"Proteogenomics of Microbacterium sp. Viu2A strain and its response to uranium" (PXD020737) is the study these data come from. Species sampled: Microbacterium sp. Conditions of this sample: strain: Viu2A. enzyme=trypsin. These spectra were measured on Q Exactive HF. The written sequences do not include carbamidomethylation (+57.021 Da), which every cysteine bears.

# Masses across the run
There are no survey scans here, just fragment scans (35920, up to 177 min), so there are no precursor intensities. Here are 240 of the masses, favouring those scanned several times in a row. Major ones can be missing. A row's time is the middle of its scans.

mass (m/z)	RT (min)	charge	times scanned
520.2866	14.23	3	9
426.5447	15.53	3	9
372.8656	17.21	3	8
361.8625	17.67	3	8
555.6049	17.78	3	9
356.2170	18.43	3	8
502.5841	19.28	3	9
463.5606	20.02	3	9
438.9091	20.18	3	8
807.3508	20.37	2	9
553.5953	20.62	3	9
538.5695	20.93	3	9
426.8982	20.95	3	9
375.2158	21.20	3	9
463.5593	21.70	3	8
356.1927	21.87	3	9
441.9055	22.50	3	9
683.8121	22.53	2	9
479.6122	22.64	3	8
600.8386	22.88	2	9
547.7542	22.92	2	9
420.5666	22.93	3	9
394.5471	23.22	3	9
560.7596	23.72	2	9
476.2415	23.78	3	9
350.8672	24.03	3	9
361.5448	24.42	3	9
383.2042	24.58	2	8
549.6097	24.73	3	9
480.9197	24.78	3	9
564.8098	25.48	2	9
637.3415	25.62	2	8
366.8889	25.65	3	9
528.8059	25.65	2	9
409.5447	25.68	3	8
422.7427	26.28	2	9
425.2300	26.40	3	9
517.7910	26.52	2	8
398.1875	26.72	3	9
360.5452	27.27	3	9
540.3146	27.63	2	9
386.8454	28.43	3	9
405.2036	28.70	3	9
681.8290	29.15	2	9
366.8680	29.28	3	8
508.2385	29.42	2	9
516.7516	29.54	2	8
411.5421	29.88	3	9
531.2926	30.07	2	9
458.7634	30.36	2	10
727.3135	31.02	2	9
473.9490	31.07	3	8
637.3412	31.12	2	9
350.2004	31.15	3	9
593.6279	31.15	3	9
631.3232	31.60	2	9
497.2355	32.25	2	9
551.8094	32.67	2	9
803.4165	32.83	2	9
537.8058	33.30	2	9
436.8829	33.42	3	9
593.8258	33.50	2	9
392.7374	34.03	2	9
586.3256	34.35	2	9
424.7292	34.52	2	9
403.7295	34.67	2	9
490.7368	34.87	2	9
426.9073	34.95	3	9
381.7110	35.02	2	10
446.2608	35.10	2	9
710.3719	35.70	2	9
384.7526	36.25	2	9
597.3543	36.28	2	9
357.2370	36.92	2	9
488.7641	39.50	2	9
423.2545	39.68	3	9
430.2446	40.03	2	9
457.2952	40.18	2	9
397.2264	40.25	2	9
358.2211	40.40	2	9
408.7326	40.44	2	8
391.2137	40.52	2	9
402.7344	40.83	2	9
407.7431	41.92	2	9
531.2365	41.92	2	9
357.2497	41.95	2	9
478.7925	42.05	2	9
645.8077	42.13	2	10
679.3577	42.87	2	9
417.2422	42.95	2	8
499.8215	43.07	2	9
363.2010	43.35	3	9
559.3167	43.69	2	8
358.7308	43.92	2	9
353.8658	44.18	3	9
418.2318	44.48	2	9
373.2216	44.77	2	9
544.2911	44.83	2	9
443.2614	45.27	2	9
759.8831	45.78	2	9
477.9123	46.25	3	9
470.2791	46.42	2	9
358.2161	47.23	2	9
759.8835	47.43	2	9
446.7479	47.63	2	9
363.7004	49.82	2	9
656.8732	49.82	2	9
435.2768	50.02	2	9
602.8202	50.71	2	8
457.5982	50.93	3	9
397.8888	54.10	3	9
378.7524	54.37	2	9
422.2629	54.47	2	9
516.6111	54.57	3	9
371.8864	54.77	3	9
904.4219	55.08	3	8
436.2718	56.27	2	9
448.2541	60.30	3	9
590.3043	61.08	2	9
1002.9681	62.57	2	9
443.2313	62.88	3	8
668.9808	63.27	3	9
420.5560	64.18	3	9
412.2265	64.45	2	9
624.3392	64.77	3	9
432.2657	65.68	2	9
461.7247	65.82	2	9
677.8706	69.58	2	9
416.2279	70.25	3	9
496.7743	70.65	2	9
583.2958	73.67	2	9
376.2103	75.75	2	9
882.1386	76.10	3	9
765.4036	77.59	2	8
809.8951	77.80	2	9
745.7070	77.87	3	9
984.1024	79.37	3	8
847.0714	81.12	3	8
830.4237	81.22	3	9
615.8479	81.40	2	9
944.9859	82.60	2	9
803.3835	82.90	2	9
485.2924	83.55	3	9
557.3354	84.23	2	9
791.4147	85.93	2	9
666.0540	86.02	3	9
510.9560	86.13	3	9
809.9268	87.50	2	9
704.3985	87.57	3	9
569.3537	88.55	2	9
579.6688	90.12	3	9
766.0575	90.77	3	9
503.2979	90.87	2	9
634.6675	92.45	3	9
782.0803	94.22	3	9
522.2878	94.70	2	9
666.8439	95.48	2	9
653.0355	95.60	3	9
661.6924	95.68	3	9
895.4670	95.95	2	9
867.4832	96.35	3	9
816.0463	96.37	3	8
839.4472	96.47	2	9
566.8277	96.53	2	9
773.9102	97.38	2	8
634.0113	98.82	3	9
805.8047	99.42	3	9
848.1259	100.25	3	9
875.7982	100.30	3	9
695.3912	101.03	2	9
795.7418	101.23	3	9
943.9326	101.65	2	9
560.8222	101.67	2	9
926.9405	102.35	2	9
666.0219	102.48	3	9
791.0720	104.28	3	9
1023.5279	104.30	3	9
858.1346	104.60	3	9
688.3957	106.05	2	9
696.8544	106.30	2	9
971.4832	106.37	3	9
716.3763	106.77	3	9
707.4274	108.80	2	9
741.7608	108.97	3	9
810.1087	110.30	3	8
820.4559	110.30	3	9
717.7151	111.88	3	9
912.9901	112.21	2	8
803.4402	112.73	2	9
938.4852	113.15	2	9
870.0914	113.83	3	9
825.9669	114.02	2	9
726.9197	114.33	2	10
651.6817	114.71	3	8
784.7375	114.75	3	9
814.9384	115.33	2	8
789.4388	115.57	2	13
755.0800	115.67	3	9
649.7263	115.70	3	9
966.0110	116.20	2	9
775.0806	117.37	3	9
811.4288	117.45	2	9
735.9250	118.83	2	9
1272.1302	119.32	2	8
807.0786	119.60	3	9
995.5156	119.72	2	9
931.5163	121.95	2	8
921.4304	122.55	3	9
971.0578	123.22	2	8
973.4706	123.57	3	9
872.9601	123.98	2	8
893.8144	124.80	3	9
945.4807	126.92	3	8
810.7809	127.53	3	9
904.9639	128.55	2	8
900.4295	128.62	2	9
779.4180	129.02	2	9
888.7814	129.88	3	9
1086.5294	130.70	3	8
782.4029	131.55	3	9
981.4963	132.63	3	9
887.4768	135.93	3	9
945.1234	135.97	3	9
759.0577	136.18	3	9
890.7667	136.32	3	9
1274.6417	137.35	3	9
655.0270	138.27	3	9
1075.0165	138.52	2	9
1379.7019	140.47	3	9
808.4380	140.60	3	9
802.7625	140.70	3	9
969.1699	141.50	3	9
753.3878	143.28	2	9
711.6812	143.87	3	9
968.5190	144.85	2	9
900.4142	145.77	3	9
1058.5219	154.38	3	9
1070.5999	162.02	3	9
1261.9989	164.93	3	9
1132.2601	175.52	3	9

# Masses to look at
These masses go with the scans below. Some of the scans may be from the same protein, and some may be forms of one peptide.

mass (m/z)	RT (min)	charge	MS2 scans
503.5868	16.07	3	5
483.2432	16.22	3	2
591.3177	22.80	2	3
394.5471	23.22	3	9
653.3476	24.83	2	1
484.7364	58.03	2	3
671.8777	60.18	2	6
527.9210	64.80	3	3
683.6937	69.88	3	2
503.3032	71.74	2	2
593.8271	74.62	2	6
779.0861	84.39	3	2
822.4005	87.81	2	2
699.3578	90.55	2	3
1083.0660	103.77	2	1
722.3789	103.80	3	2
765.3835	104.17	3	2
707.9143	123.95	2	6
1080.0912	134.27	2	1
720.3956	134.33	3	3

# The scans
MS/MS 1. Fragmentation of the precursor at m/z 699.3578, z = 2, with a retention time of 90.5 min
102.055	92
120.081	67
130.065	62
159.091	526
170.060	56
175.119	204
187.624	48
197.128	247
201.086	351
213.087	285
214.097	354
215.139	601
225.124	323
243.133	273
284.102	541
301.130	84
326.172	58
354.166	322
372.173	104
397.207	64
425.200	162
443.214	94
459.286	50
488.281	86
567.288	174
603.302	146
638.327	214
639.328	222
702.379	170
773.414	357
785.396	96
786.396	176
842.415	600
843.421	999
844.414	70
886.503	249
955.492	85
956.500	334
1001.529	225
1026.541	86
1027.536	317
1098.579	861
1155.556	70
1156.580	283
Leading candidate: EIEALGFAGSTFR
Certainty: 0.99
Fragment matches:
102.055	92	a1
120.081	67	imm(F)
130.065	62	unknown
159.091	526	unknown
170.060	56	unknown
175.119	204	y1
187.624	48	unknown
197.128	247	unknown
201.086	351	unknown
213.087	285	unknown
214.097	354	unknown
215.139	601	a2
225.124	323	b2-H2O
243.133	273	b2
284.102	541	unknown
301.130	84	unknown
326.172	58	unknown
354.166	322	b3-H2O
372.173	104	b3
397.207	64	unknown
425.200	162	b4-H2O
443.214	94	b4
459.286	50	unknown
488.281	86	unknown
567.288	174	y5
603.302	146	unknown
638.327	214	y6
639.328	222	unknown
702.379	170	unknown
773.414	357	unknown
785.396	96	y7
786.396	176	unknown
842.415	600	y8
843.421	999	unknown
844.414	70	unknown
886.503	249	unknown
955.492	85	y9
956.500	334	unknown
1001.529	225	unknown
1026.541	86	y10
1027.536	317	unknown
1098.579	861	unknown
1155.556	70	unknown
1156.580	283	unknown
Probable second peptide in the scan: WNPDIAVDLAER, charge 2, m/z 699.86; its peaks: b2 at 301.130, y4 at 488.281, y6 at 702.379, y7 at 773.414, y8 at 886.503, y9 at 1001.529, y10 at 1098.579

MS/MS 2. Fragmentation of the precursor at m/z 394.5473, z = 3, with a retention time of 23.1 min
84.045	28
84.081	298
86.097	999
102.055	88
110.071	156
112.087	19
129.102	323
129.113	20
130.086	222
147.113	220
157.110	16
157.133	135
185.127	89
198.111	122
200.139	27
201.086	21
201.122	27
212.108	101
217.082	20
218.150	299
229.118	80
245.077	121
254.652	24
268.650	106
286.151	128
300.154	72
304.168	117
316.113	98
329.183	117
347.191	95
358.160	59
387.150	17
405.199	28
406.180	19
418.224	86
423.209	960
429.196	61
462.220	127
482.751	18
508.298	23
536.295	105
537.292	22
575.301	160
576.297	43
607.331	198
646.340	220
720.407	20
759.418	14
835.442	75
Leading candidate: REHLAIDEAK
Certainty: 0.99
Fragment matches:
84.045	28	imm(E-H2O)
84.081	298	imm(K-NH3)
86.097	999	imm(L/I)
102.055	88	imm(E)
110.071	156	imm(H)
112.087	19	imm(R-NH3)
129.102	323	y1-H2O
129.113	20	a1
130.086	222	y1-NH3
147.113	220	y1
157.110	16	unknown
157.133	135	internal-LA-CO
185.127	89	internal-LA
198.111	122	unknown
200.139	27	y2-H2O
201.086	21	internal-EA
201.122	27	y2-NH3
212.108	101	b3²⁺
217.082	20	internal-DE-CO
218.150	299	y2
229.118	80	internal-ID
245.077	121	internal-DE
254.652	24	unknown
268.650	106	b4²⁺
286.151	128	b2
300.154	72	internal-AID
304.168	117	b5²⁺
316.113	98	internal-DEA
329.183	117	y3-H2O
347.191	95	y3
358.160	59	internal-IDE
387.150	17	unknown
405.199	28	b3-H2O
406.180	19	b3-NH3
418.224	86	b7²⁺
423.209	960	b3
429.196	61	internal-AIDE
462.220	127	y4
482.751	18	b8²⁺
508.298	23	a4
536.295	105	b4
537.292	22	unknown
575.301	160	y5
576.297	43	unknown
607.331	198	b5
646.340	220	y6
720.407	20	unknown
759.418	14	y7
835.442	75	b7

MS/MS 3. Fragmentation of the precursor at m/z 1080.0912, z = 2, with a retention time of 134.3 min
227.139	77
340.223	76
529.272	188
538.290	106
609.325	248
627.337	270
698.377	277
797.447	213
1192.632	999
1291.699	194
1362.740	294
Leading candidate: (ac)-ALLDTAAVAVPLGGPELPQER
Certainty: 0.90
Fragment matches:
227.139	77	b2
340.223	76	b3
529.272	188	y4
538.290	106	b5-H2O
609.325	248	b6-H2O
627.337	270	b6
698.377	277	b7
797.447	213	b8
1192.632	999	y11
1291.699	194	y12
1362.740	294	y13

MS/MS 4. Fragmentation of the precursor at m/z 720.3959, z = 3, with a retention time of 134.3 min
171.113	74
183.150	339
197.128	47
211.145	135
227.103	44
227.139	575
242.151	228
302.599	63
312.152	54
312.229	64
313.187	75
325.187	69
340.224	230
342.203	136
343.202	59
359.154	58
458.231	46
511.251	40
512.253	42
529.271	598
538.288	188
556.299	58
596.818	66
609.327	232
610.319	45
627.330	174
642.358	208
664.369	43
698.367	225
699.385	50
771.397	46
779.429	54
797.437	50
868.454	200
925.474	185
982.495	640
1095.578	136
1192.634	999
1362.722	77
The same neutral mass as scan 3, at another charge and at about the same time. Shared peaks include scan 3's b2, b3, b6, b7, b8, y4, y11 and y13.
Leading candidate: (ac)-ALLDTAAVAVPLGGPELPQER
Certainty: 0.99
Fragment matches:
171.113	74	internal-AV
183.150	339	internal-PL-CO
197.128	47	internal-VP
211.145	135	internal-PL
227.103	44	internal-PE
227.139	575	b2
242.151	228	internal-AAV
302.599	63	unknown
312.152	54	unknown
312.229	64	a3
313.187	75	internal-AAVA
325.187	69	internal-PLGG
340.224	230	b3
342.203	136	internal-LLD
343.202	59	unknown
359.154	58	internal-DTAA
458.231	46	unknown
511.251	40	unknown
512.253	42	y4-NH3
529.271	598	y4
538.288	188	b5-H2O
556.299	58	b5
596.818	66	y11²⁺
609.327	232	b6-H2O
610.319	45	unknown
627.330	174	b6
642.358	208	y5
664.369	43	unknown
698.367	225	b7
699.385	50	unknown
771.397	46	y6
779.429	54	b8-H2O
797.437	50	b8
868.454	200	y7
925.474	185	y8
982.495	640	y9
1095.578	136	y10
1192.634	999	y11
1362.722	77	y13

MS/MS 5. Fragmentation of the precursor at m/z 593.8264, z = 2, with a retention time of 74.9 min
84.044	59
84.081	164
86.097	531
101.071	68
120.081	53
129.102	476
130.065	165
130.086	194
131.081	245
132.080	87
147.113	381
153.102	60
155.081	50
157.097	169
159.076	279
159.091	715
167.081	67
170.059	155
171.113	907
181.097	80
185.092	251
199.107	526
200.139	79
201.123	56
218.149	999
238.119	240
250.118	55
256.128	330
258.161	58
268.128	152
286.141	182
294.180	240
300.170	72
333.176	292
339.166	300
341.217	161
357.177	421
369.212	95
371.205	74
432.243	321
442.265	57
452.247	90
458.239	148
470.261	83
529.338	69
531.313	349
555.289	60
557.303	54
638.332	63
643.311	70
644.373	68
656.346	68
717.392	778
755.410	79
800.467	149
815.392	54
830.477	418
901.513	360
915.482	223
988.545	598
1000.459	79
Leading candidate: TPSAIWVVDAK
Certainty: 0.99
Fragment matches:
84.044	59	unknown
84.081	164	imm(K-NH3)
86.097	531	imm(L/I)
101.071	68	unknown
120.081	53	unknown
129.102	476	y1-H2O
130.065	165	unknown
130.086	194	y1-NH3
131.081	245	internal-SA-CO
132.080	87	unknown
147.113	381	y1
153.102	60	unknown
155.081	50	unknown
157.097	169	internal-PS-CO
159.076	279	internal-SA
159.091	715	imm(W)
167.081	67	internal-PS-H2O
170.059	155	unknown
171.113	907	a2
181.097	80	b2-H2O
185.092	251	internal-PS
199.107	526	b2
200.139	79	y2-H2O
201.123	56	y2-NH3
218.149	999	y2
238.119	240	internal-PSA-H2O
250.118	55	unknown
256.128	330	internal-PSA
258.161	58	unknown
268.128	152	b3-H2O
286.141	182	b3
294.180	240	unknown
300.170	72	internal-IW
333.176	292	y3
339.166	300	b4-H2O
341.217	161	unknown
357.177	421	b4
369.212	95	internal-PSAI
371.205	74	internal-AIW
432.243	321	y4
442.265	57	a5
452.247	90	b5-H2O
458.239	148	internal-SAIW
470.261	83	b5
529.338	69	unknown
531.313	349	y5
555.289	60	internal-PSAIW
557.303	54	unknown
638.332	63	b6-H2O
643.311	70	unknown
644.373	68	unknown
656.346	68	b6
717.392	778	y6
755.410	79	b7
800.467	149	unknown
815.392	54	unknown
830.477	418	y7
901.513	360	y8
915.482	223	unknown
988.545	598	y9
1000.459	79	unknown

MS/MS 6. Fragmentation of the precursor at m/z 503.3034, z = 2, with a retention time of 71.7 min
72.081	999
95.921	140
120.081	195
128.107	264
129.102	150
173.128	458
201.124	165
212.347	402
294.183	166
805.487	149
Leading candidate: VTEIAVVFK
Certainty: 0.90
Fragment matches:
72.081	999	imm(V)
95.921	140	unknown
120.081	195	imm(F)
128.107	264	unknown
129.102	150	y1-H2O
173.128	458	a2
201.124	165	b2
212.347	402	unknown
294.183	166	y2
805.487	149	y7

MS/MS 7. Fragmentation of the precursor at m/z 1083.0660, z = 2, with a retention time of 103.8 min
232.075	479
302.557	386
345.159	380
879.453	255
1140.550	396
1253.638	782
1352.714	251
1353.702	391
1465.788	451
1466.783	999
Leading candidate: ACIAQGVIVLTCGTYGNVIR
Certainty: 0.90
Fragment matches:
232.075	479	b2
302.557	386	unknown
345.159	380	b3
879.453	255	y8
1140.550	396	y10
1253.638	782	y11
1352.714	251	y12
1353.702	391	unknown
1465.788	451	y13
1466.783	999	unknown

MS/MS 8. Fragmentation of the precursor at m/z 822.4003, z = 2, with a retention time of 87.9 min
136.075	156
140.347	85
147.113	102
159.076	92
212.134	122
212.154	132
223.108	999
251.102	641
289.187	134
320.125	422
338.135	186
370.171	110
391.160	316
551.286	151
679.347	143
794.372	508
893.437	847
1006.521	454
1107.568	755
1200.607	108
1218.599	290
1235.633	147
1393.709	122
Leading candidate: unknown

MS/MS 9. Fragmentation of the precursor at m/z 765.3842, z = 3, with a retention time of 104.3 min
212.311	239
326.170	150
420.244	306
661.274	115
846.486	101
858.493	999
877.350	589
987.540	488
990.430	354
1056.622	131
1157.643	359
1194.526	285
Leading candidate: TGHM(ox)FASEIFGIEPDLITTAK
Certainty: 0.90
Fragment matches:
212.311	239	unknown
326.170	150	internal-PDL
420.244	306	y4
661.274	115	b6
846.486	101	unknown
858.493	999	y8
877.350	589	b8
987.540	488	y9
990.430	354	b9
1056.622	131	unknown
1157.643	359	y11
1194.526	285	b11

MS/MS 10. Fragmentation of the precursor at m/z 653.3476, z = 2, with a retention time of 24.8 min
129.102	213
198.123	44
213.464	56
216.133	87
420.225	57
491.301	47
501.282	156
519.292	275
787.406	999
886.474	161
Leading candidate: FGSKVPGSGTNVR
Certainty: 0.60
Alternatives: other (confidence 0.40)
Fragment matches:
129.102	213	unknown
198.123	44	internal-SK-H2O
213.464	56	unknown
216.133	87	internal-SK
420.225	57	b4
491.301	47	a5
501.282	156	b5-H2O
519.292	275	b5
787.406	999	y8
886.474	161	y9

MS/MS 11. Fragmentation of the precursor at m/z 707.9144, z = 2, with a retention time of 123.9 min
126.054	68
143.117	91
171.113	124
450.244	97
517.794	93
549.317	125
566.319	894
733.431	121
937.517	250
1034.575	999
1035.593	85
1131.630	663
Leading candidate: GLLPPGFALVGFAR
Certainty: 0.99
Fragment matches:
126.054	68	unknown
143.117	91	a2
171.113	124	b2
450.244	97	y4
517.794	93	y10²⁺
549.317	125	y5
566.319	894	y11²⁺
733.431	121	y7
937.517	250	y9
1034.575	999	y10
1035.593	85	unknown
1131.630	663	y11

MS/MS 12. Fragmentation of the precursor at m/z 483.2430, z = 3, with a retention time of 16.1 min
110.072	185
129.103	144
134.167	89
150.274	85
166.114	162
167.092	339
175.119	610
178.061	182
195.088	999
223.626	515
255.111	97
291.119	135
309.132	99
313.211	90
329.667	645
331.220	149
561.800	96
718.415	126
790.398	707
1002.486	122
Leading candidate: GHNPLRDPDDRR
Certainty: 0.99
Fragment matches:
110.072	185	imm(H)
129.103	144	unknown
134.167	89	unknown
150.274	85	unknown
166.114	162	y2²⁺
167.092	339	a2
175.119	610	y1
178.061	182	unknown
195.088	999	b2
223.626	515	y3²⁺
255.111	97	unknown
291.119	135	b3-H2O
309.132	99	b3
313.211	90	y2-H2O
329.667	645	y5²⁺
331.220	149	y2
561.800	96	unknown
718.415	126	unknown
790.398	707	b7
1002.486	122	b9

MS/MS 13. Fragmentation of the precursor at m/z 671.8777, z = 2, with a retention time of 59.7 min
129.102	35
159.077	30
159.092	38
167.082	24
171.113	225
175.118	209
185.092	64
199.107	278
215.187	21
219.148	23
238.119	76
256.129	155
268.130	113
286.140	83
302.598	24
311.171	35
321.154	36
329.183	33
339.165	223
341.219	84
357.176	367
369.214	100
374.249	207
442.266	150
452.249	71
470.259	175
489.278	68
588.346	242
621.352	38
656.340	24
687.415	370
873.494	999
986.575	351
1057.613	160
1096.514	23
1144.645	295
Compared with scan 5, the neutral mass is about 156.10 Da heavier. Shared peaks include scan 5's b2, b3, b4, b5 and b6. Moved by the same mass: scan 5's y2 to 374.249 (y3 here), y3 to 489.278 (y4 here), y4 to 588.346 (y5 here), y5 to 687.415 (y6 here), y6 to 873.494 (y7 here).
Leading candidate: TPSAIWVVDAKR
Certainty: 0.99
Fragment matches:
129.102	35	unknown
159.077	30	internal-SA
159.092	38	imm(W)
167.082	24	internal-PS-H2O
171.113	225	a2
175.118	209	y1
185.092	64	internal-PS
199.107	278	b2
215.187	21	unknown
219.148	23	unknown
238.119	76	internal-PSA-H2O
256.129	155	internal-PSA
268.130	113	b3-H2O
286.140	83	b3
302.598	24	unknown
311.171	35	unknown
321.154	36	unknown
329.183	33	a4
339.165	223	b4-H2O
341.219	84	unknown
357.176	367	b4
369.214	100	internal-PSAI
374.249	207	y3
442.266	150	a5
452.249	71	b5-H2O
470.259	175	b5
489.278	68	y4
588.346	242	y5
621.352	38	y11²⁺
656.340	24	b6
687.415	370	y6
873.494	999	y7
986.575	351	y8
1057.613	160	y9
1096.514	23	unknown
1144.645	295	y10

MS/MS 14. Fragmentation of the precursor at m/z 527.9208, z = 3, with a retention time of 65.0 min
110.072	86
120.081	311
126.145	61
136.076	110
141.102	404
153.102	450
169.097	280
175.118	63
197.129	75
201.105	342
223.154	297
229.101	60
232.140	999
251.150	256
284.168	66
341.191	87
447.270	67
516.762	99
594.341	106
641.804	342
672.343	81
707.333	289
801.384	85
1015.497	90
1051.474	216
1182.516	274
Leading candidate: APMSYPFRDGLDGR
Certainty: 0.90
Fragment matches:
110.072	86	unknown
120.081	311	imm(F)
126.145	61	unknown
136.076	110	imm(Y)
141.102	404	a2
153.102	450	unknown
169.097	280	b2
175.118	63	y1
197.129	75	unknown
201.105	342	internal-PM-CO
223.154	297	unknown
229.101	60	internal-PM
232.140	999	y2
251.150	256	unknown
284.168	66	unknown
341.191	87	unknown
447.270	67	unknown
516.762	99	y9²⁺
594.341	106	unknown
641.804	342	y11²⁺
672.343	81	unknown
707.333	289	y12²⁺
801.384	85	unknown
1015.497	90	y9-NH3
1051.474	216	unknown
1182.516	274	unknown

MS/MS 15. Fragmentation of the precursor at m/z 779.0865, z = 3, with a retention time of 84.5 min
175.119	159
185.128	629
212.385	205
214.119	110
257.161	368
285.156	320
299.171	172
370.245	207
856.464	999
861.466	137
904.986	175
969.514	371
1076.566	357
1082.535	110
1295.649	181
Leading candidate: IAGGVESPTVSPLRDPEWVAVR
Certainty: 0.90
Fragment matches:
175.119	159	y1
185.128	629	b2
212.385	205	unknown
214.119	110	internal-GGV
257.161	368	y2-NH3
285.156	320	internal-AGGV
299.171	172	b4
370.245	207	unknown
856.464	999	y7
861.466	137	y15²⁺
904.986	175	y16²⁺
969.514	371	y17²⁺
1076.566	357	unknown
1082.535	110	unknown
1295.649	181	unknown

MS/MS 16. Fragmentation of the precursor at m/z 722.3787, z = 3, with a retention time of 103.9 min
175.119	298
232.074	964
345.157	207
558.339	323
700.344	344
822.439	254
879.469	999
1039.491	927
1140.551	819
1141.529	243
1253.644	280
Same neutral mass as scan 7, in a different charge state and at about the same time. Recurring here: that scan's b2, b3, y8, y10 and y11.
Leading candidate: ACIAQGVIVLTCGTYGNVIR
Certainty: 0.99
Fragment matches:
175.119	298	y1
232.074	964	b2
345.157	207	b3
558.339	323	y5
700.344	344	b7
822.439	254	y7
879.469	999	y8
1039.491	927	y9
1140.551	819	y10
1141.529	243	unknown
1253.644	280	y11

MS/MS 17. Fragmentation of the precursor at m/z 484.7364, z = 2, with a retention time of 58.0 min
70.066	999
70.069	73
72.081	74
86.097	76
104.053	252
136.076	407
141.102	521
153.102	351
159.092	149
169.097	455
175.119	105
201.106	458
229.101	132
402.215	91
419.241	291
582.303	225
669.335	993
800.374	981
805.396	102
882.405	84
Leading candidate: APMSYPFR
Certainty: 0.99
Fragment matches:
70.066	999	imm(P)
70.069	73	unknown
72.081	74	unknown
86.097	76	unknown
104.053	252	imm(M)
136.076	407	imm(Y)
141.102	521	a2
153.102	351	unknown
159.092	149	unknown
169.097	455	b2
175.119	105	y1
201.106	458	internal-PM-CO
229.101	132	internal-PM
402.215	91	y3-NH3
419.241	291	y3
582.303	225	y4
669.335	993	y5
800.374	981	y6
805.396	102	unknown
882.405	84	unknown

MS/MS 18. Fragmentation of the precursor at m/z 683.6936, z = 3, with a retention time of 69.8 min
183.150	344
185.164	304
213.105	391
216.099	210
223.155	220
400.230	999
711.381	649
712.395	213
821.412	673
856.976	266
Leading candidate: LVPIEQVQDGTGTPVDPQR
Certainty: 0.60
Alternatives: other (confidence 0.40)
Fragment matches:
183.150	344	unknown
185.164	304	a2
213.105	391	unknown
216.099	210	internal-GTG
223.155	220	unknown
400.230	999	y3
711.381	649	y6
712.395	213	unknown
821.412	673	unknown
856.976	266	unknown

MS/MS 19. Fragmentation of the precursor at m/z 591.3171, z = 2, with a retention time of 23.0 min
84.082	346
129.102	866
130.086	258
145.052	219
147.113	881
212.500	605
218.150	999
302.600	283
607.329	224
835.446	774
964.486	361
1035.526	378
The same neutral mass as scan 2, at another charge and at about the same time. Recurring here: that scan's b5, b7, y1 and y2.
Leading candidate: REHLAIDEAK
Certainty: 0.90
Fragment matches:
84.082	346	imm(K-NH3)
129.102	866	y1-H2O
130.086	258	y1-NH3
145.052	219	unknown
147.113	881	y1
212.500	605	unknown
218.150	999	y2
302.600	283	unknown
607.329	224	b5
835.446	774	b7
964.486	361	b8
1035.526	378	b9

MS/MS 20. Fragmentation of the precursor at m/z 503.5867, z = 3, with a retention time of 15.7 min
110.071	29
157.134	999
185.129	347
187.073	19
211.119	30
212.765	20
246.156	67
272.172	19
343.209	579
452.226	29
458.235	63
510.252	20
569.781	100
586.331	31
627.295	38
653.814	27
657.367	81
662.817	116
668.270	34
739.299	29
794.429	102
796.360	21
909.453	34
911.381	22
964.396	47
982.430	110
Leading candidate: ALADTQDHAKDARP
Certainty: 0.99
Fragment matches:
110.071	29	imm(H)
157.134	999	a2
185.129	347	b2
187.073	19	internal-AD
211.119	30	unknown
212.765	20	unknown
246.156	67	unknown
272.172	19	y2
343.209	579	y3
452.226	29	internal-DHAK
458.235	63	y4
510.252	20	y9-H2O²⁺
569.781	100	y10²⁺
586.331	31	y5
627.295	38	y11²⁺
653.814	27	y12-H2O²⁺
657.367	81	y6
662.817	116	y12²⁺
668.270	34	unknown
739.299	29	unknown
794.429	102	y7
796.360	21	unknown
909.453	34	y8
911.381	22	unknown
964.396	47	unknown
982.430	110	unknown

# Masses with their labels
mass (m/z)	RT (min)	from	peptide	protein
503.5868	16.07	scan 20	ALADTQDHAKDARP	NADH:ubiquinone oxidoreductase (A0A4Y4BCH9)
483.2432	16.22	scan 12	GHNPLRDPDDRR	zwf
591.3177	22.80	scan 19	REHLAIDEAK	rpsB
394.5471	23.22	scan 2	REHLAIDEAK	rpsB
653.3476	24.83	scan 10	FGSKVPGSGTNVR (uncertain)	zwf, if the peptide is right
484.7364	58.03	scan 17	APMSYPFR	gabT
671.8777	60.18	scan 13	TPSAIWVVDAKR	rpsB
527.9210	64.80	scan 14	APMSYPFRDGLDGR	gabT
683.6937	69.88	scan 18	LVPIEQVQDGTGTPVDPQR (uncertain)	glgA, if the peptide is right
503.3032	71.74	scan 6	VTEIAVVFK	zwf
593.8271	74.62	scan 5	TPSAIWVVDAK	rpsB
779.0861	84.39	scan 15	IAGGVESPTVSPLRDPEWVAVR	hisG
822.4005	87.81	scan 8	unknown	-
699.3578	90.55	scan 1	EIEALGFAGSTFR	hisG
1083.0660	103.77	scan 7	ACIAQGVIVLTCGTYGNVIR	gabT
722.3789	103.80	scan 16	ACIAQGVIVLTCGTYGNVIR	gabT
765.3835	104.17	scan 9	TGHM(ox)FASEIFGIEPDLITTAK	gabT
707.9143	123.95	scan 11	GLLPPGFALVGFAR	zwf
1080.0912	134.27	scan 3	(ac)-ALLDTAAVAVPLGGPELPQER	gabT
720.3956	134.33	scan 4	(ac)-ALLDTAAVAVPLGGPELPQER	gabT

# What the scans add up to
- Scans 1 and 15: 2 peptides of ATP phosphoribosyltransferase (hisG, A0AAJ5VED9, Microbacterium maritypicum). These scans cover residues 82-94 and 226-247 of its 280 residues.
- Scans 2, 5, 13 and 19: 3 peptides of 30S ribosomal protein S2 (rpsB, A0ACD4B1K3, Microbacterium maritypicum). These scans cover residues 158-178 of its 316 residues.
- Scans 3, 4, 7, 9, 14, 16 and 17: 5 peptides of 4-aminobutyrate aminotransferase (gabT, A0A4Y4B4Y3, Microbacterium maritypicum). These scans cover residues 2-22, 198-211, 278-298 and 408-427 of its 454 residues.
- Scans 6, 11 and 12: 3 peptides of Glucose-6-phosphate dehydrogenase (zwf, A0ACD4BAP3, Microbacterium maritypicum). These scans cover residues 8-19, 54-67 and 373-381 of its 516 residues. Scan 10 may belong here too.